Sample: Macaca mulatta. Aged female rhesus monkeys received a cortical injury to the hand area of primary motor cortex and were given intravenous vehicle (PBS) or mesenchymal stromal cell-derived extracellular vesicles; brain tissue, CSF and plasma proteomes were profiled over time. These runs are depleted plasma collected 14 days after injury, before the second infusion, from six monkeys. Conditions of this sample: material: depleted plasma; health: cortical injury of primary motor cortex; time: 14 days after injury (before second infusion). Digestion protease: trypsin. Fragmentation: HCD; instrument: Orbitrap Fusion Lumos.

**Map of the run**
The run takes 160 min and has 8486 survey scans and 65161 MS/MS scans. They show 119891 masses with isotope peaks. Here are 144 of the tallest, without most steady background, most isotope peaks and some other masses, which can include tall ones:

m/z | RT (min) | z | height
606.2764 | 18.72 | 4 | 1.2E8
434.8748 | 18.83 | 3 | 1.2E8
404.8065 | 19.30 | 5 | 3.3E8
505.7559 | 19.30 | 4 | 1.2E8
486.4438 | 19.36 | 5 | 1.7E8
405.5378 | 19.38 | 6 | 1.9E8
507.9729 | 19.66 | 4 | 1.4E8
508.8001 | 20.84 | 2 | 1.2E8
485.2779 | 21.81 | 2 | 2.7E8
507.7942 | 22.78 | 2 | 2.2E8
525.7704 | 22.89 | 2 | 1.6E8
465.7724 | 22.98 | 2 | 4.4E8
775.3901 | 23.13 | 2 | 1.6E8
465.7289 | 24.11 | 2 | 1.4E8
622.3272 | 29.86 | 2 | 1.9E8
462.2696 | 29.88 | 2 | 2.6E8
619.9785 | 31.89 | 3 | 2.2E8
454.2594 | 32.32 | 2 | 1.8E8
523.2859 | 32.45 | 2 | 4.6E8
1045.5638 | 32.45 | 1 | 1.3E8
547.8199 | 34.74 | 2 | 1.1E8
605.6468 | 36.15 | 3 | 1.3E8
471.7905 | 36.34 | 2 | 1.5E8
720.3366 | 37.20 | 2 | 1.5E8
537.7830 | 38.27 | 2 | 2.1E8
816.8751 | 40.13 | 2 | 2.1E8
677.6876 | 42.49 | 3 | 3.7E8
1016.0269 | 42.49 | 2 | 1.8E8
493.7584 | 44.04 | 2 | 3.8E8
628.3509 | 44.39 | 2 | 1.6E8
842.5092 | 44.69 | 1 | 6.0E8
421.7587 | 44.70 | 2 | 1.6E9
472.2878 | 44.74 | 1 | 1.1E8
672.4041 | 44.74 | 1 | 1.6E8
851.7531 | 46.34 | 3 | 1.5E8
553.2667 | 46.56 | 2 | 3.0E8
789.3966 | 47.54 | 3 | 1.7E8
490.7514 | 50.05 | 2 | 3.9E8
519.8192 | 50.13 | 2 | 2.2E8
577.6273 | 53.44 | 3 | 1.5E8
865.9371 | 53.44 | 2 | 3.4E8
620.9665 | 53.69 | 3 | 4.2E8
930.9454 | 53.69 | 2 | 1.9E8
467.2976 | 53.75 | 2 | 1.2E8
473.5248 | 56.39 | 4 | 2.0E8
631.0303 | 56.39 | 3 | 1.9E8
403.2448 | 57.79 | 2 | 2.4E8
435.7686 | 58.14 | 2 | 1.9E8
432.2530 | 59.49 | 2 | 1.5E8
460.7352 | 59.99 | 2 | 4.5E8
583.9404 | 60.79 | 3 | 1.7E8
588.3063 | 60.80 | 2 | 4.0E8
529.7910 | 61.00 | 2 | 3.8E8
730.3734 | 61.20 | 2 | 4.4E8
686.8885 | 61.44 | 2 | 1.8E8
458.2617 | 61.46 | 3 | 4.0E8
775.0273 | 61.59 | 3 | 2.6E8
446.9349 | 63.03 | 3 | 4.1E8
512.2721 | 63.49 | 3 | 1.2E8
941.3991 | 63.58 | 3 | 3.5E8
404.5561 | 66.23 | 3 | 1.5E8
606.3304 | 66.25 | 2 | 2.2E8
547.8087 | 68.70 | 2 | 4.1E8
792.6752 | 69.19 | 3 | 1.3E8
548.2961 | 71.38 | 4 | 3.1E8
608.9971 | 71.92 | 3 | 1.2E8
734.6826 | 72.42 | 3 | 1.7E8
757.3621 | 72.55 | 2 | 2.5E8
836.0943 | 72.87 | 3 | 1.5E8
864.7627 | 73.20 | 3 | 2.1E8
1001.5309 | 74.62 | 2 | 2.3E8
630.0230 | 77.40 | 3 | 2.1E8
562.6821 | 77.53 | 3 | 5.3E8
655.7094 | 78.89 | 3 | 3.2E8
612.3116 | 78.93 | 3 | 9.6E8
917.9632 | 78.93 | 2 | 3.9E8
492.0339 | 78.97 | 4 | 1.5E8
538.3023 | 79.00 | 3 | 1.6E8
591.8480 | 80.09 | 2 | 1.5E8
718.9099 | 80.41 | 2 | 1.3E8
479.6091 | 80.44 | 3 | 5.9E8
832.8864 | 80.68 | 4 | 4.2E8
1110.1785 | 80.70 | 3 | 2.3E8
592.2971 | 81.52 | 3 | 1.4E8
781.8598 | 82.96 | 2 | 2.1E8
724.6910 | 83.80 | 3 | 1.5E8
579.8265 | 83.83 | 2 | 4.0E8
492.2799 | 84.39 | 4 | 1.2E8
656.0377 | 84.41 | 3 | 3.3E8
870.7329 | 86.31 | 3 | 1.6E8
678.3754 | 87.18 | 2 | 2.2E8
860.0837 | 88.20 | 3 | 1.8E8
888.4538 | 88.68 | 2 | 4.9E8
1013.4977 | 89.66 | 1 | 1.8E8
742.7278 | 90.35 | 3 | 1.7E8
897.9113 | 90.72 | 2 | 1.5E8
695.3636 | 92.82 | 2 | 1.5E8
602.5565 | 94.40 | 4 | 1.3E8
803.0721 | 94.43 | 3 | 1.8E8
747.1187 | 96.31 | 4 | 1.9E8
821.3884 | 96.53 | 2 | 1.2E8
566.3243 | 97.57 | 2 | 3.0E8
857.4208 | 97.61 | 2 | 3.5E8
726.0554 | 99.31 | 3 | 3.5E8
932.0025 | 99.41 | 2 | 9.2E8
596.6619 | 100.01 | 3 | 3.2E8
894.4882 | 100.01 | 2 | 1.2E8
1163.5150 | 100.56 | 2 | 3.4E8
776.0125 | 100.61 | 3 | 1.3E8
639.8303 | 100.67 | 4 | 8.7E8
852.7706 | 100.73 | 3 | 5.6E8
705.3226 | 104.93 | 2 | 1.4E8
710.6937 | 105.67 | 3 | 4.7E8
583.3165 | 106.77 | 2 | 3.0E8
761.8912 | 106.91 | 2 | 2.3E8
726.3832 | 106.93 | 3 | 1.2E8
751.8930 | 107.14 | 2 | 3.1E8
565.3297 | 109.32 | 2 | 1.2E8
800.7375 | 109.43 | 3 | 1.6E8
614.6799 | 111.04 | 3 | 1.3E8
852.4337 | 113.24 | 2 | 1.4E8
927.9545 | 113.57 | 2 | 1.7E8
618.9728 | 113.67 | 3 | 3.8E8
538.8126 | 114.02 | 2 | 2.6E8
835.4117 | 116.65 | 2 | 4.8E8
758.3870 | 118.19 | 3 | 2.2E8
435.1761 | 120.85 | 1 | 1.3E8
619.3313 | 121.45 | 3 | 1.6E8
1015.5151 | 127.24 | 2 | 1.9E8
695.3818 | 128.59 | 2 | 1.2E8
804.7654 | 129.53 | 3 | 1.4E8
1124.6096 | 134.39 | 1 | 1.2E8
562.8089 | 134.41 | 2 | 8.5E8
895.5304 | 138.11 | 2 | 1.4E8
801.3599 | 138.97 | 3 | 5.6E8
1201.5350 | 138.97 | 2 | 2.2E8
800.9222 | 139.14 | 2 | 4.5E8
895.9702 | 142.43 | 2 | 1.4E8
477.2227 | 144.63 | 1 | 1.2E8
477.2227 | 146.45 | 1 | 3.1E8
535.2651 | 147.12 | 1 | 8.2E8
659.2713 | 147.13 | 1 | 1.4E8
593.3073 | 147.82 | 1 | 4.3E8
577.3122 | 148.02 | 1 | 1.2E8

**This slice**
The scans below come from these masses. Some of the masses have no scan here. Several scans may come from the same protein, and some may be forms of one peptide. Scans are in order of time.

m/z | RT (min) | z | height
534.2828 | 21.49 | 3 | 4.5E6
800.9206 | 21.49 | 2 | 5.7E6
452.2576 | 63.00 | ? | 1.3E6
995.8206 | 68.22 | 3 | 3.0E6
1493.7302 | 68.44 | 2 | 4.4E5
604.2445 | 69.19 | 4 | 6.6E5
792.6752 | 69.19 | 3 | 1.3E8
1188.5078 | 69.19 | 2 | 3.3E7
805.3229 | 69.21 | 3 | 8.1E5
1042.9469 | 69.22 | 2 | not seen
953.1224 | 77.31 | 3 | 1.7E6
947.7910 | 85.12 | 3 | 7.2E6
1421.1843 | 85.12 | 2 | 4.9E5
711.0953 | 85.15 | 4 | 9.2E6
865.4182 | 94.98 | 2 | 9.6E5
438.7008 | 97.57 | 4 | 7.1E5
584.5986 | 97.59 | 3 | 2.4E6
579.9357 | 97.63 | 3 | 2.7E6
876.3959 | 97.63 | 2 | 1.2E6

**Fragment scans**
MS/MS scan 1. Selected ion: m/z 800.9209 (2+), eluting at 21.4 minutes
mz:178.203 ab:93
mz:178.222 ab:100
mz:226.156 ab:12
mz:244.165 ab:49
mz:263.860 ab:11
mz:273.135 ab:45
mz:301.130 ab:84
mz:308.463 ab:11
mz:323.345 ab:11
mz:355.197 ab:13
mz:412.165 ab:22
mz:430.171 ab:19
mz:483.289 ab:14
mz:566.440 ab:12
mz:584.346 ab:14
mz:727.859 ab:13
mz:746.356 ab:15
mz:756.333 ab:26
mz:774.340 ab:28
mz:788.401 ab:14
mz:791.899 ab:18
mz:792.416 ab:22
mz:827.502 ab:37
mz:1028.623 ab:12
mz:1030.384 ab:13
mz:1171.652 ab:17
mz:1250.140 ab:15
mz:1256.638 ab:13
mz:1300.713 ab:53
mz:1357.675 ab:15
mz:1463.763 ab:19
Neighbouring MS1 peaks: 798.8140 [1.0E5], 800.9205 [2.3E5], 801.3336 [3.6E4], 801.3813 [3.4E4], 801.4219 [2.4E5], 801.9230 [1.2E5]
Top candidate: HYEGSTVPEKKTPK
Estimated confidence: almost certain
Alternatives: none close
Annotated peaks: 226.156 (y2-H2O) | 244.165 (y2) | 273.135 (a2) | 301.130 (b2) | 355.197 (internal-PEK) | 412.165 (b3-H2O) | 430.171 (b3) | 483.289 (internal-PEKK) | 727.859 (b13(2+)) | 756.333 (b7-H2O) | 774.340 (b7) | 792.416 (p-NH3(2+)) | 827.502 (y7) | 1171.652 (y11) | 1256.638 (b11) | 1300.713 (y12) | 1357.675 (b12) | 1463.763 (y13)

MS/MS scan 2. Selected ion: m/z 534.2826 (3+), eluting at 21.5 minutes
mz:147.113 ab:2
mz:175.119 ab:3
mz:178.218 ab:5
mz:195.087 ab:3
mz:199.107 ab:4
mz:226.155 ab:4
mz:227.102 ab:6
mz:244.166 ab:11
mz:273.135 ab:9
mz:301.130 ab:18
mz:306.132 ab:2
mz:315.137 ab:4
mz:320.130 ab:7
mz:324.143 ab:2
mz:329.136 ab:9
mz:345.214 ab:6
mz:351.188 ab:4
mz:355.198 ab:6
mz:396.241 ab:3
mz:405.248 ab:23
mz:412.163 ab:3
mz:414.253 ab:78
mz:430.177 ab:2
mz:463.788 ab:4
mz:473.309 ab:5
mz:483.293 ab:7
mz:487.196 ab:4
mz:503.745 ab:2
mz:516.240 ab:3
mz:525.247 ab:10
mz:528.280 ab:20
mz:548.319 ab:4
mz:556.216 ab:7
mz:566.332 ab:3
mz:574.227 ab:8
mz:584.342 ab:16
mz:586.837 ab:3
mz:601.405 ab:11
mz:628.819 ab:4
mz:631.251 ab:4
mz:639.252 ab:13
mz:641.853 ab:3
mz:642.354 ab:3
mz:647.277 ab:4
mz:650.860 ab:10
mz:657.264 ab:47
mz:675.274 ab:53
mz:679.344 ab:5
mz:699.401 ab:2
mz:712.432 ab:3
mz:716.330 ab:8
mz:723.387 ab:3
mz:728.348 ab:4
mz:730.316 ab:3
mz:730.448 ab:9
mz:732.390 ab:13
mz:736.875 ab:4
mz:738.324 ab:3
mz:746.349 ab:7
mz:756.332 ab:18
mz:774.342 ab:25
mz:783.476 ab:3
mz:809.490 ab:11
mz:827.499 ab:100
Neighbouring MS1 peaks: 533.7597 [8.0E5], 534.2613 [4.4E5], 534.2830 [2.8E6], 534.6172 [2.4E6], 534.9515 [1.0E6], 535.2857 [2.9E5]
The same neutral mass as scan 1, in a different charge state and at about the same time. Shared peaks include scan 1's b2, b3, b7, y2 and y7.
Top candidate: HYEGSTVPEKKTPK
Estimated confidence: almost certain
Alternatives: none close
Annotated peaks: 147.113 (y1) | 199.107 (internal-TP) | 226.155 (y2-H2O) | 227.102 (internal-PE) | 244.166 (y2) | 273.135 (a2) | 301.130 (b2) | 329.136 (b6-H2O(2+)) | 345.214 (y3) | 355.198 (internal-PEK) | 405.248 (y7-H2O(2+)) | 412.163 (b3-H2O) | 414.253 (y7(2+)) | 430.177 (b3) | 463.788 (y8(2+)) | 473.309 (y4) | 483.293 (internal-PEKK) | 487.196 (b4) | 528.280 (p-H2O(3+)) | 556.216 (b5-H2O) | 574.227 (b5) | 584.342 (internal-PEKKT) | 601.405 (y5) | 628.819 (b11(2+)) | 641.853 (y12-H2O(2+)) | 642.354 (y12-H2O(2+) isotope) | 647.277 (a6) | 650.860 (y12(2+)) | 657.264 (b6-H2O) | 675.274 (b6) | 679.344 (b12(2+)) | 712.432 (y6-H2O) | 723.387 (y13-H2O(2+)) | 730.448 (y6) | 732.390 (y13(2+)) | 746.349 (a7) | 756.332 (b7-H2O) | 774.342 (b7) | 809.490 (y7-H2O) | 827.499 (y7)

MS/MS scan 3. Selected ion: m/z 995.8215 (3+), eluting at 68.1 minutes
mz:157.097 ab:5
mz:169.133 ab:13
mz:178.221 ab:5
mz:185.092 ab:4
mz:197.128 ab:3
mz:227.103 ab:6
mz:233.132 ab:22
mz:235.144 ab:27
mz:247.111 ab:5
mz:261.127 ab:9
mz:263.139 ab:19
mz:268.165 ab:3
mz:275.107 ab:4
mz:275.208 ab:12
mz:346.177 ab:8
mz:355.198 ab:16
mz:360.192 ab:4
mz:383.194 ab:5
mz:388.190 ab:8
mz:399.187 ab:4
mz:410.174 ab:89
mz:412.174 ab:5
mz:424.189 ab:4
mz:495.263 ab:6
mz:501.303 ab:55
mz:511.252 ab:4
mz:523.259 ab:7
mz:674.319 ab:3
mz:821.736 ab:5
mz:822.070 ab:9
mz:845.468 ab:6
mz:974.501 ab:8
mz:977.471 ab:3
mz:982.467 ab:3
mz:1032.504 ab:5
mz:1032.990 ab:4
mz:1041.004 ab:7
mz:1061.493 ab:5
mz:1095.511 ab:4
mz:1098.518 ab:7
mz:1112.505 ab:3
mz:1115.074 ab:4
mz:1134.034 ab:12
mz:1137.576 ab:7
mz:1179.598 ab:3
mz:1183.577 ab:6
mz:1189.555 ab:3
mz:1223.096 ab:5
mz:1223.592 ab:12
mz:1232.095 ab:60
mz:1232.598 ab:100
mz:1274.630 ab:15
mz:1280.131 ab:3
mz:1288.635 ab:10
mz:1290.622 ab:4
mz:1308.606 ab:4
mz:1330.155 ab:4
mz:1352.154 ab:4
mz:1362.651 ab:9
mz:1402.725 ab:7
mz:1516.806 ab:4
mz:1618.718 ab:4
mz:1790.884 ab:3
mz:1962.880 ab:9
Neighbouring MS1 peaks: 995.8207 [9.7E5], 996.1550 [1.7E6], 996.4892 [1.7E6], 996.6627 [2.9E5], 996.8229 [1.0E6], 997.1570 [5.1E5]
Top candidate: YVM[Oxidation]LPVADQYNC[Carbamidomethyl]IKHYEGSTVPEKK
Estimated confidence: almost certain
Alternatives: none close
Annotated peaks: 169.133 (internal-PV-CO) | 197.128 (internal-PV) | 227.103 (internal-PE) | 233.132 (internal-M[Oxidation]L-CO) | 235.144 (a2) | 247.111 (internal-VM[Oxidation]) | 261.127 (internal-M[Oxidation]L) | 263.139 (b2) | 268.165 (internal-PVA) | 275.208 (y2) | 346.177 (b3-CH4SO) | 355.198 (internal-PEK) | 360.192 (internal-VM[Oxidation]L) | 383.194 (internal-PVAD) | 410.174 (b3) | 495.263 (a4) | 501.303 (y4) | 511.252 (internal-PVADQ) | 523.259 (b4) | 845.468 (y8) | 974.501 (y9) | 1032.504 (y17-NH3(2+)) | 1041.004 (y17(2+)) | 1098.518 (y18(2+)) | 1134.034 (y19(2+)) | 1137.576 (y10) | 1183.577 (y20(2+)) | 1223.096 (y21-H2O(2+)) | 1223.592 (y21-NH3(2+)) | 1232.095 (y21(2+)) | 1232.598 (y21(2+) isotope) | 1274.630 (y11) | 1280.131 (y22-NH3(2+)) | 1288.635 (y22(2+)) | 1402.725 (y12)

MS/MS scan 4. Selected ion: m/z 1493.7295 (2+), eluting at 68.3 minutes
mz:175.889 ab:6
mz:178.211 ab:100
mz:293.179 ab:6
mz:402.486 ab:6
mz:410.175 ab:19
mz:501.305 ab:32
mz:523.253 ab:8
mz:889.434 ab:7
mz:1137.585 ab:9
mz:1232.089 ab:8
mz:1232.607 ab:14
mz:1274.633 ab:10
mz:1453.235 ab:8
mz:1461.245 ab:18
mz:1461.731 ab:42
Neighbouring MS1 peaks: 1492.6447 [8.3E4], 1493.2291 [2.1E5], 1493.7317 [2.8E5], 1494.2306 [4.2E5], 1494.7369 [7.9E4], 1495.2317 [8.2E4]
Top candidate: YVM[Oxidation]LPVADQYNC[Carbamidomethyl]IKHYEGSTVPEKK at M+1
Estimated confidence: about even
Alternatives: none close
Annotated peaks: 410.175 (b3) | 501.305 (y4) | 523.253 (b4) | 1137.585 (y10) | 1232.089 (y21(2+)) | 1274.633 (y11)

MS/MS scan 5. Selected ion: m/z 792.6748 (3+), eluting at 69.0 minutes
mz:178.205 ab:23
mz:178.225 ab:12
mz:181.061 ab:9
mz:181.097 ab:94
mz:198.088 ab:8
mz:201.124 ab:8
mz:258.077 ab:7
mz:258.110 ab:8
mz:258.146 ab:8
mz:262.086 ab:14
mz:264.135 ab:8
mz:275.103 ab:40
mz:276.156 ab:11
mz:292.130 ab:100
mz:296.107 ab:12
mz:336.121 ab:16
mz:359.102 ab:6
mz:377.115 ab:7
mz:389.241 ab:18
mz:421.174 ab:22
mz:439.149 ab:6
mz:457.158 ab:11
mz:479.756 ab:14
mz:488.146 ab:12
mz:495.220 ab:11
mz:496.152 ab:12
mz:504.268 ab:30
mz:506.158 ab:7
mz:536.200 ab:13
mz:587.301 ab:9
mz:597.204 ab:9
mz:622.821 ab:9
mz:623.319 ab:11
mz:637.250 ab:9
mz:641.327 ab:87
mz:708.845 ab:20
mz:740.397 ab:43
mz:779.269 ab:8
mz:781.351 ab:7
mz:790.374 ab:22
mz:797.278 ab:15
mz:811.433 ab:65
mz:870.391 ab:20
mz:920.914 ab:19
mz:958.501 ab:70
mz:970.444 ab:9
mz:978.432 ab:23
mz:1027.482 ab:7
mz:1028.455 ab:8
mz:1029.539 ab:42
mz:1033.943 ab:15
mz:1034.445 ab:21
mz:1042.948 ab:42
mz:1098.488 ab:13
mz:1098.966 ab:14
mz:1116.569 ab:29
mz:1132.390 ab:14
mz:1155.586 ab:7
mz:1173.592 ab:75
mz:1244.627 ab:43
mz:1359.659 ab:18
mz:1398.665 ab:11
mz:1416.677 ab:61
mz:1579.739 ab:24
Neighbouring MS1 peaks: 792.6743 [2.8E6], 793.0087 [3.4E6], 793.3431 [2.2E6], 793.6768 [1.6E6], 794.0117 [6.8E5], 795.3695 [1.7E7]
Top candidate: YQEDTC[Carbamidomethyl]YGDAGSAFAVHDLEK
Estimated confidence: almost certain
Alternatives: none close
Annotated peaks: 258.110 (internal-QE) | 258.146 (y2-H2O) | 262.086 (internal-TC[Carbamidomethyl]) | 264.135 (a2) | 275.103 (b2-NH3) | 276.156 (y2) | 292.130 (b2) | 336.121 (internal-YGD) | 359.102 (internal-DTC[Carbamidomethyl]-H2O) | 377.115 (internal-DTC[Carbamidomethyl]) | 389.241 (y3) | 421.174 (b3) | 479.756 (y8(2+)) | 495.220 (internal-HDLE) | 496.152 (internal-C[Carbamidomethyl]YGD) | 504.268 (y4) | 506.158 (internal-EDTC[Carbamidomethyl]) | 536.200 (b4) | 587.301 (y11(2+)) | 622.821 (y12(2+)) | 623.319 (y5-H2O) | 637.250 (b5) | 641.327 (y5) | 708.845 (y14(2+)) | 740.397 (y6) | 779.269 (b6-H2O) | 790.374 (y15(2+)) | 797.278 (b6) | 811.433 (y7) | 870.391 (y16(2+)) | 920.914 (y17(2+)) | 958.501 (y8) | 978.432 (y18(2+)) | 1029.539 (y9) | 1033.943 (y19-H2O(2+)) | 1034.445 (y19-NH3(2+)) | 1042.948 (y19(2+)) | 1116.569 (y10) | 1132.390 (b9) | 1155.586 (y11-H2O) | 1173.592 (y11) | 1244.627 (y12) | 1359.659 (y13) | 1398.665 (y14-H2O) | 1416.677 (y14) | 1579.739 (y15)

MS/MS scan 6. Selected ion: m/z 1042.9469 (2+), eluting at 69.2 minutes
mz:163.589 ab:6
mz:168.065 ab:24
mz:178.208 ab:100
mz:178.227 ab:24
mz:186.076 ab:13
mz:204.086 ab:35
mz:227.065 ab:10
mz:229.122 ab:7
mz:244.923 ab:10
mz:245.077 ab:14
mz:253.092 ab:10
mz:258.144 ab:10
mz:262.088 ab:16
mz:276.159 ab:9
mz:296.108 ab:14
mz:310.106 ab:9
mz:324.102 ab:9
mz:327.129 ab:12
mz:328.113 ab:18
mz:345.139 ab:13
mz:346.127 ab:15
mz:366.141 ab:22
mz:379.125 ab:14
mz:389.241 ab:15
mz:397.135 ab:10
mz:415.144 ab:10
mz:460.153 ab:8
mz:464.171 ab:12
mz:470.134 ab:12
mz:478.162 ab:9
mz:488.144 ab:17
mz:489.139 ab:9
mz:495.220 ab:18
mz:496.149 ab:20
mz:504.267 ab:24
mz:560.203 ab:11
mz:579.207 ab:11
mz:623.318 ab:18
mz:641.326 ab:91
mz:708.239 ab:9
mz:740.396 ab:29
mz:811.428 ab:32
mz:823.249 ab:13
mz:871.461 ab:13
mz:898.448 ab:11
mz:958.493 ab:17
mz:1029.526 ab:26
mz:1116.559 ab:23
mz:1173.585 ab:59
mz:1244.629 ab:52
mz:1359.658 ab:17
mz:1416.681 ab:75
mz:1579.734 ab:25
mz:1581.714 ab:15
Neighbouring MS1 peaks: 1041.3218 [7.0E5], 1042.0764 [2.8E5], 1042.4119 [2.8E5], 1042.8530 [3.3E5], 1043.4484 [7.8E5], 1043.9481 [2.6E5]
Against scan 5, this peptide measures about 291.12 Da lighter. Shared peaks include scan 5's y8, y9, y10, y11, y12, y13, y14 and y15. Shifted by that mass: scan 5's b4 to 245.077 (b2 here), b5 to 346.127 (b3 here).
Top candidate: EDTC[Carbamidomethyl]YGDAGSAFAVHDLEK
Estimated confidence: almost certain
Alternatives: none close
Annotated peaks: 227.065 (b2-H2O) | 245.077 (b2) | 253.092 (internal-HD) | 258.144 (y2-H2O) | 262.088 (internal-TC[Carbamidomethyl]) | 276.159 (y2) | 296.108 (internal-C[Carbamidomethyl]Y-CO) | 324.102 (internal-C[Carbamidomethyl]Y) | 328.113 (b3-H2O) | 346.127 (b3) | 389.241 (y3) | 488.144 (b4-H2O) | 495.220 (internal-HDLE) | 496.149 (internal-C[Carbamidomethyl]YGD) | 504.267 (y4) | 623.318 (y5-H2O) | 641.326 (y5) | 708.239 (b6-H2O) | 740.396 (y6) | 811.428 (y7) | 823.249 (b7-H2O) | 958.493 (y8) | 1029.526 (y9) | 1116.559 (y10) | 1173.585 (y11) | 1244.629 (y12) | 1359.658 (y13) | 1416.681 (y14) | 1579.734 (y15)

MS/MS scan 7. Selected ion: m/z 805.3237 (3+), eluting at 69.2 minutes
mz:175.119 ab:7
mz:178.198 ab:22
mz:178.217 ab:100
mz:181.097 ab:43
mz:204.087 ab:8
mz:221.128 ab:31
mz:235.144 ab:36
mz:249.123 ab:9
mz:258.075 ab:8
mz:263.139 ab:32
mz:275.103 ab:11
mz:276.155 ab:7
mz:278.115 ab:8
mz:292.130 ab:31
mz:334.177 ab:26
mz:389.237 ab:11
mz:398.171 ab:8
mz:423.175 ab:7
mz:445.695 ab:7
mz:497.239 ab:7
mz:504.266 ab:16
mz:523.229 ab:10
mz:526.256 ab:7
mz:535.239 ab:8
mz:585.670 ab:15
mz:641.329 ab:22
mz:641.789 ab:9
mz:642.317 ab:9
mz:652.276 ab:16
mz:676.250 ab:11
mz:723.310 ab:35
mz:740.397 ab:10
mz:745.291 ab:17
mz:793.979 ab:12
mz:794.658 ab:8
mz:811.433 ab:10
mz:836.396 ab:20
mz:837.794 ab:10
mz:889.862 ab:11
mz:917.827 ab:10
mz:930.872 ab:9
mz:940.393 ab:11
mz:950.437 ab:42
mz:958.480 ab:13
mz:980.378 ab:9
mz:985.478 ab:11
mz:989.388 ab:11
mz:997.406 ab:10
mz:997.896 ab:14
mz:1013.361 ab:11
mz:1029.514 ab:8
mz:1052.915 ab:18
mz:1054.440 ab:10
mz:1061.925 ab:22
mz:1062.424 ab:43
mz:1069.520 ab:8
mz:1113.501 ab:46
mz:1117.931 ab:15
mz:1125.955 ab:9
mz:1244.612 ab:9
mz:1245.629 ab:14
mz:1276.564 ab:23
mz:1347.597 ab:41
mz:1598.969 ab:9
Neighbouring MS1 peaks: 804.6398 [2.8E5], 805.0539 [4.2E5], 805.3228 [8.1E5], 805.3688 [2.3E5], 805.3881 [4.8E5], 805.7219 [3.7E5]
Against scan 5, this peptide measures about 37.95 Da heavier. Recurring here: scan 5's b2, y2, y3, y4, y5, y6, y7 and y12. Shifted by that mass, divided by the ion's charge: that scan's y18(2+) to 997.406, y19(2+) to 1061.925.
Top candidate: YQEDTC[Carbamidomethyl]YGDAGSAFAVHDLEK with a calcium ion in place of two protons (+37.947 Da); the site is not settled
Estimated confidence: highly likely
Alternatives: none close
Annotated peaks: 275.103 (b2-NH3) | 276.155 (y2) | 292.130 (b2) | 389.237 (y3) | 504.266 (y4) | 641.329 (y5) | 740.397 (y6) | 811.433 (y7) | 997.406 (y18(2+)) | 1013.361 (b18(2+)) | 1052.915 (y19-H2O(2+)) | 1061.925 (y19(2+)) | 1062.424 (y19(2+) isotope) | 1125.955 (y20(2+)) | 1244.612 (y12)

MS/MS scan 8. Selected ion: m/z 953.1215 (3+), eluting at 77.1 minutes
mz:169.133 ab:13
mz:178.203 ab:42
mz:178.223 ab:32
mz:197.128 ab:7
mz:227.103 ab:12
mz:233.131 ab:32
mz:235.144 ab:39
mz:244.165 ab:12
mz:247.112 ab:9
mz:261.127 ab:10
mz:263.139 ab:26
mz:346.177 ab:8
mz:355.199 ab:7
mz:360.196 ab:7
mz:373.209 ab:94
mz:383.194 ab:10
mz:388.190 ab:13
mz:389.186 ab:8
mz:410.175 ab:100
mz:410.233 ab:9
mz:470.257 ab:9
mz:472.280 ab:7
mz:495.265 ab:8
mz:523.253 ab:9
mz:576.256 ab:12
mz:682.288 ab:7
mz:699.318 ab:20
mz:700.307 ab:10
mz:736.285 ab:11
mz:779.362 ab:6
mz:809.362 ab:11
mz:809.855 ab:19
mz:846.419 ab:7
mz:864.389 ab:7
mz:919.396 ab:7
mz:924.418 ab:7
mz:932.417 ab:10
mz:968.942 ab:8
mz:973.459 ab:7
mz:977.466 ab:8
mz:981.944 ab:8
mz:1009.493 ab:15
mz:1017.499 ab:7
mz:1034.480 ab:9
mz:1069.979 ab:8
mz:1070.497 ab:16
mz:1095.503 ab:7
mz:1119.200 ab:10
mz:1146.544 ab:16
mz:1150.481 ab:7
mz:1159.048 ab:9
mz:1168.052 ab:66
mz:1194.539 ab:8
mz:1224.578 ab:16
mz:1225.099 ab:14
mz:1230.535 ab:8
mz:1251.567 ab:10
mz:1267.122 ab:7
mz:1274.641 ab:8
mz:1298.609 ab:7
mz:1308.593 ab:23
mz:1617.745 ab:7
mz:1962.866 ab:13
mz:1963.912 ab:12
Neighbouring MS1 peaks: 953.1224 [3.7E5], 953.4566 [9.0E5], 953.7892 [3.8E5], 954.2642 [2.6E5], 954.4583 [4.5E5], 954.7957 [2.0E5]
Relative to scan 3, this peptide measures about 128.10 Da lighter. The peaks in common include scan 3's b2, b3 and b4. Shifted by that mass: that scan's y4 to 373.209 (y3 here), y9 to 846.419 (y8 here), y10 to 1009.493 (y9 here), y11 to 1146.544 (y10 here), y12 to 1274.641 (y11 here).
Top candidate: YVM[Oxidation]LPVADQYNC[Carbamidomethyl]IKHYEGSTVPEK
Estimated confidence: highly likely
Alternatives: none close
Annotated peaks: 169.133 (internal-PV-CO) | 197.128 (internal-PV) | 227.103 (internal-PE) | 233.131 (internal-M[Oxidation]L-CO) | 235.144 (a2) | 247.112 (internal-VM[Oxidation]) | 261.127 (internal-M[Oxidation]L) | 263.139 (b2) | 346.177 (b3-CH4SO) | 355.199 (y3-H2O) | 360.196 (internal-VM[Oxidation]L) | 373.209 (y3) | 383.194 (internal-PVAD) | 410.175 (b3) | 472.280 (y4) | 495.265 (a4) | 523.253 (b4) | 846.419 (y8) | 1009.493 (y9) | 1034.480 (y17(2+)) | 1069.979 (y18(2+)) | 1146.544 (y10) | 1159.048 (y20-H2O(2+)) | 1168.052 (y20(2+)) | 1224.578 (y21(2+)) | 1274.641 (y11)

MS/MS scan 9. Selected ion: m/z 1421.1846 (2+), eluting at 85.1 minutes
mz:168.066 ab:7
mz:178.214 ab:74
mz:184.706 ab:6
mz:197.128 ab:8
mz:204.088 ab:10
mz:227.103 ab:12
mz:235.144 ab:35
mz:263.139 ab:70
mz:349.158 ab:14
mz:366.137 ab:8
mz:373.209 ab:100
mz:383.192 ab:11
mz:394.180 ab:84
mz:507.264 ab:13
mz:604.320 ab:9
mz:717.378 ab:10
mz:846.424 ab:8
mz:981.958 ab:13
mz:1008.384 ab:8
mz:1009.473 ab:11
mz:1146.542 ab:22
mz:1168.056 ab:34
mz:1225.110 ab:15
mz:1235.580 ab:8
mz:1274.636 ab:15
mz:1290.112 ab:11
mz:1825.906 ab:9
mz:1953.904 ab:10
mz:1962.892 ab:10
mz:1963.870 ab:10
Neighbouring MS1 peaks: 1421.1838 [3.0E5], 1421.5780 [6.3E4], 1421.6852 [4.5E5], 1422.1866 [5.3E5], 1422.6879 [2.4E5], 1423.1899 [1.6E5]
Compared with scan 8, the neutral mass is about 15.99 Da lighter. The peaks in common include scan 8's b2, y3, y8, y9, y10, y11 and y20(2+). Shifted by that mass: that scan's b3 to 394.180, b4 to 507.264.
Top candidate: YVMLPVADQYNC[Carbamidomethyl]IKHYEGSTVPEK
Estimated confidence: highly likely
Alternatives: none close
Annotated peaks: 197.128 (internal-PV) | 227.103 (internal-PE) | 235.144 (a2) | 263.139 (b2) | 373.209 (y3) | 383.192 (internal-PVAD) | 394.180 (b3) | 507.264 (b4) | 604.320 (b5) | 717.378 (y7) | 846.424 (y8) | 1009.473 (y9) | 1146.542 (y10) | 1168.056 (y20(2+)) | 1274.636 (y11) | 1290.112 (y22(2+))

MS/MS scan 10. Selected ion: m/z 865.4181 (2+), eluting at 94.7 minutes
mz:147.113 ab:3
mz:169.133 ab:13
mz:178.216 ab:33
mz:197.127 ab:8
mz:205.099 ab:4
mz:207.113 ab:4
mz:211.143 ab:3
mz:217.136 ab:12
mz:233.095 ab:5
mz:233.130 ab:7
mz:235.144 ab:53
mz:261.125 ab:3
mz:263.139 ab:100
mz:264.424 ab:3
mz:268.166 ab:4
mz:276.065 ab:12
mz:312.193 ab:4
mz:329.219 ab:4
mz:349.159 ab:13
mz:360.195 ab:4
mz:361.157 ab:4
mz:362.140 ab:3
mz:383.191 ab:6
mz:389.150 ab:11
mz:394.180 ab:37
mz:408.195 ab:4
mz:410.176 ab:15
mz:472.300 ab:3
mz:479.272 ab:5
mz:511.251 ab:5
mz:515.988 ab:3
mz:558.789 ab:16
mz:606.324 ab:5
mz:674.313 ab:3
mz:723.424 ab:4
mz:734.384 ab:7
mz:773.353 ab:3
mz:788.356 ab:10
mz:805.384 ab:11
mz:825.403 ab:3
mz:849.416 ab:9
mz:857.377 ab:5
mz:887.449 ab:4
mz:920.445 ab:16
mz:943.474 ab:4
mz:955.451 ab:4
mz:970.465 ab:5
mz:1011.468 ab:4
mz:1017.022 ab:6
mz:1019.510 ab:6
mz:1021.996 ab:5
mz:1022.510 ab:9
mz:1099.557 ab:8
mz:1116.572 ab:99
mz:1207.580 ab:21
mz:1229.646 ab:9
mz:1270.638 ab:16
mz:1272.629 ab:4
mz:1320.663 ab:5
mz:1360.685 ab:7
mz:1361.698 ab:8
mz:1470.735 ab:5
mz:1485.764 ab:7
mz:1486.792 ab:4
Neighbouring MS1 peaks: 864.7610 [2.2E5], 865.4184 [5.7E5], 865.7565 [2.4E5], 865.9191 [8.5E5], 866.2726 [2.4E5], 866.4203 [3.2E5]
Top candidate: YVM[Oxidation]LPVADQYNC[Carbamidomethyl]IK
Estimated confidence: highly likely
Alternatives: none close
Annotated peaks: 147.113 (y1) | 235.144 (a2) | 263.139 (b2) | 268.166 (internal-PVA) | 360.195 (internal-VM[Oxidation]L) | 383.191 (internal-PVAD) | 410.176 (b3) | 511.251 (internal-PVADQ) | 674.313 (internal-PVADQY) | 825.403 (y6) | 1011.468 (y8) | 1207.580 (y10) | 1320.663 (y11)

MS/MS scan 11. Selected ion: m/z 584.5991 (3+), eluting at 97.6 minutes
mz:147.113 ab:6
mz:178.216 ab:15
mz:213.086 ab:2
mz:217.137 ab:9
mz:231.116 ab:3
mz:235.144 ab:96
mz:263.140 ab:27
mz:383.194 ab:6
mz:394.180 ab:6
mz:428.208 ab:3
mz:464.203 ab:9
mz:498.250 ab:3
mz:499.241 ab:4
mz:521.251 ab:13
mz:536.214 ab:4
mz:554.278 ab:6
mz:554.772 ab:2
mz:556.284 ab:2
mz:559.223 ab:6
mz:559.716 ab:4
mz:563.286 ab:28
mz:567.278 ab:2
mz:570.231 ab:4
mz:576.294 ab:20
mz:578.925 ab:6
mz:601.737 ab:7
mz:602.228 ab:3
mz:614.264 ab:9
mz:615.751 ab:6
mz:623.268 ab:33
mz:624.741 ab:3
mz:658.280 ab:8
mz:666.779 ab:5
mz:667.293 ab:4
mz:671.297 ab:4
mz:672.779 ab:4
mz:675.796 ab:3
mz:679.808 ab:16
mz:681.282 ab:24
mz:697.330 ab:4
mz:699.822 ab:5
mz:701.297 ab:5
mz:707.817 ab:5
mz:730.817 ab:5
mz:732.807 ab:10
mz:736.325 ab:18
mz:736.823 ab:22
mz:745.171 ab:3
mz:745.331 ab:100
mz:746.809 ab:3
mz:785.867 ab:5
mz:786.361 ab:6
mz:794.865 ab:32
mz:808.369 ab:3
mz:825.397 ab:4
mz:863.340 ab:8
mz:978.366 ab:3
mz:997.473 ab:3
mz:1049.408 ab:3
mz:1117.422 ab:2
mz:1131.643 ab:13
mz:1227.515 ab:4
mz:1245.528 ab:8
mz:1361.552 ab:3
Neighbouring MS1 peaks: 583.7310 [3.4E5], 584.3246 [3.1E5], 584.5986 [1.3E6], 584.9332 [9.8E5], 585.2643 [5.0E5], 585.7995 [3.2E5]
Compared with scan 10, this peptide measures about 21.95 Da heavier. The peaks in common include scan 10's b2, y1 and y6.
Top candidate: YVMLPVADQYNC[Carbamidomethyl]IK, carrying a calcium ion in place of two protons (+37.947 Da) at an undetermined site
Estimated confidence: highly likely
Alternatives: none close
Annotated peaks: 147.113 (y1) | 231.116 (internal-VM) | 235.144 (a2) | 263.140 (b2) | 394.180 (b3) | 578.925 (p-NH3(3+)) | 614.264 (y10-H2O(2+)) | 623.268 (y10(2+)) | 671.297 (y11-NH3(2+)) | 679.808 (y11(2+)) | 697.330 (y5) | 736.325 (y12-H2O(2+)) | 736.823 (y12-NH3(2+)) | 745.331 (y12(2+)) | 785.867 (y13-H2O(2+)) | 794.865 (y13(2+)) | 808.369 (y6-NH3) | 825.397 (y6) | 978.366 (y7) | 1049.408 (y8) | 1227.515 (y10-H2O) | 1245.528 (y10)

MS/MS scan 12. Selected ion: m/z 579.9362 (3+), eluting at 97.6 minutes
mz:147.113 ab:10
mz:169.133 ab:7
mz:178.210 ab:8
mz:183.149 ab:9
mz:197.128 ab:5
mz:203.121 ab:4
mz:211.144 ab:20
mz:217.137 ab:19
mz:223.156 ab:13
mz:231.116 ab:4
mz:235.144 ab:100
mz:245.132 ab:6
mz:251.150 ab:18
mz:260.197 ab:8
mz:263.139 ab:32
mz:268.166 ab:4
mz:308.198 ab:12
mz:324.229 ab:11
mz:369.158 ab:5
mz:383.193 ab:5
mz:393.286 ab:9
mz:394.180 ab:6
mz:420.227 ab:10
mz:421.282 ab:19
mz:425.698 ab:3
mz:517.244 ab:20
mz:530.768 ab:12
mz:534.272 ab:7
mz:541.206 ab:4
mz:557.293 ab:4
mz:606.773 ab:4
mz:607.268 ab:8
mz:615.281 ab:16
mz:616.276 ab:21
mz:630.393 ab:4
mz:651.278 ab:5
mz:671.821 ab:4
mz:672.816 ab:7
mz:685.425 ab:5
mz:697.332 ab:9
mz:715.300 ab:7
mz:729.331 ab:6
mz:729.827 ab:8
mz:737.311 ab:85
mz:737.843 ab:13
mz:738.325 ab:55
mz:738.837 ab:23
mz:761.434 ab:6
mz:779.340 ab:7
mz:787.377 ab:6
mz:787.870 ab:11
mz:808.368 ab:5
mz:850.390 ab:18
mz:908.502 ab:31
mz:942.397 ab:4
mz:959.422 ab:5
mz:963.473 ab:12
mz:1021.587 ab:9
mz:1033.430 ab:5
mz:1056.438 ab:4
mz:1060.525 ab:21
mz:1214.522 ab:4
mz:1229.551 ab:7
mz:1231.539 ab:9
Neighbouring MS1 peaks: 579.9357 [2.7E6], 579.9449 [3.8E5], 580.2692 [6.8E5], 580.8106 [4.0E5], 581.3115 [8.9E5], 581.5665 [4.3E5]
Against scan 11, this peptide measures about 13.99 Da lighter. The peaks in common include scan 11's b2, b3, y1 and y5. Shifted by that mass, divided by the ion's charge: scan 11's y10 to 1231.539, y10(2+) to 616.276, y11(2+) to 672.816, y13(2+) to 787.870.
Top candidate: YVMLPVADQYNC[Carbamidomethyl]IK with an aluminium ion in place of three protons (+23.958 Da) (unlocalised)
Estimated confidence: highly likely
Alternatives: none close
Annotated peaks: 147.113 (y1) | 169.133 (internal-PV-CO) | 183.149 (internal-LP-CO) | 197.128 (internal-PV) | 203.121 (internal-VM-CO) | 211.144 (internal-LP) | 231.116 (internal-VM) | 235.144 (a2) | 245.132 (b2-H2O) | 260.197 (y2) | 263.139 (b2) | 268.166 (internal-PVA) | 394.180 (b3) | 420.227 (y3) | 517.244 (y4-NH3) | 534.272 (y4) | 607.268 (y10-H2O(2+)) | 616.276 (y10(2+)) | 672.816 (y11(2+)) | 697.332 (y5) | 729.331 (y12-H2O(2+)) | 729.827 (y12-NH3(2+)) | 787.870 (y13(2+)) | 808.368 (y6-NH3) | 1214.522 (y10-NH3) | 1231.539 (y10)

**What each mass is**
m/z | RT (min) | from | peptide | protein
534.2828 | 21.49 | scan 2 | HYEGSTVPEKKTPK | Haptoglobin (H9Z8D4)
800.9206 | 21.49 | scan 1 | HYEGSTVPEKKTPK | Haptoglobin (H9Z8D4)
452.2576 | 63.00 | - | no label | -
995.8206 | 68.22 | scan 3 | YVM[Oxidation]LPVADQYNC[Carbamidomethyl]IKHYEGSTVPEKK | Haptoglobin (H9Z8D4)
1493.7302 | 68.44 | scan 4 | YVM[Oxidation]LPVADQYNC[Carbamidomethyl]IKHYEGSTVPEKK at M+1 (uncertain) | Haptoglobin (H9Z8D4), if the peptide is right
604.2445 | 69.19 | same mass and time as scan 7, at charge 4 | YQEDTC[Carbamidomethyl]YGDAGSAFAVHDLEK and a calcium ion in place of two protons (+37.947 Da), position not fixed by the fragments | Haptoglobin (H9Z8D4)
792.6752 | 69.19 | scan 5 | YQEDTC[Carbamidomethyl]YGDAGSAFAVHDLEK | Haptoglobin (H9Z8D4)
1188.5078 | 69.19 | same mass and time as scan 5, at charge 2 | YQEDTC[Carbamidomethyl]YGDAGSAFAVHDLEK | Haptoglobin (H9Z8D4)
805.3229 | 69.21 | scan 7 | YQEDTC[Carbamidomethyl]YGDAGSAFAVHDLEK + a calcium ion in place of two protons (+37.947 Da) (site open) | Haptoglobin (H9Z8D4)
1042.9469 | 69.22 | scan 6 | EDTC[Carbamidomethyl]YGDAGSAFAVHDLEK | Haptoglobin (H9Z8D4)
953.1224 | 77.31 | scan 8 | YVM[Oxidation]LPVADQYNC[Carbamidomethyl]IKHYEGSTVPEK | Haptoglobin (H9Z8D4)
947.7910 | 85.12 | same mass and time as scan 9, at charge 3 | YVMLPVADQYNC[Carbamidomethyl]IKHYEGSTVPEK | Haptoglobin (H9Z8D4)
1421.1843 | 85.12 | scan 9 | YVMLPVADQYNC[Carbamidomethyl]IKHYEGSTVPEK | Haptoglobin (H9Z8D4)
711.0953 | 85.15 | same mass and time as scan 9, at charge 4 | YVMLPVADQYNC[Carbamidomethyl]IKHYEGSTVPEK | Haptoglobin (H9Z8D4)
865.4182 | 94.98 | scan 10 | YVM[Oxidation]LPVADQYNC[Carbamidomethyl]IK | Haptoglobin (H9Z8D4)
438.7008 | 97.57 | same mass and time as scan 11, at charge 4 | YVMLPVADQYNC[Carbamidomethyl]IK + a calcium ion in place of two protons (+37.947 Da) (site open) | Haptoglobin (H9Z8D4)
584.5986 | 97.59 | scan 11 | YVMLPVADQYNC[Carbamidomethyl]IK with a calcium ion in place of two protons (+37.947 Da); the site is not settled | Haptoglobin (H9Z8D4)
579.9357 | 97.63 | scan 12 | YVMLPVADQYNC[Carbamidomethyl]IK, carrying an aluminium ion in place of three protons (+23.958 Da) at an undetermined site | Haptoglobin (H9Z8D4)
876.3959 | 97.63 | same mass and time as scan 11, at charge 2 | YVMLPVADQYNC[Carbamidomethyl]IK, carrying a calcium ion in place of two protons (+37.947 Da) at an undetermined site | Haptoglobin (H9Z8D4)

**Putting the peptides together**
- Scans 1, 2, 3, 5, 6, 7, 8, 9, 10, 11 and 12: 6 peptides of Haptoglobin (HP, H9Z8D4). These scans cover residues 239-266 and 287-307 of its 347 residues. Scan 4 may belong here too.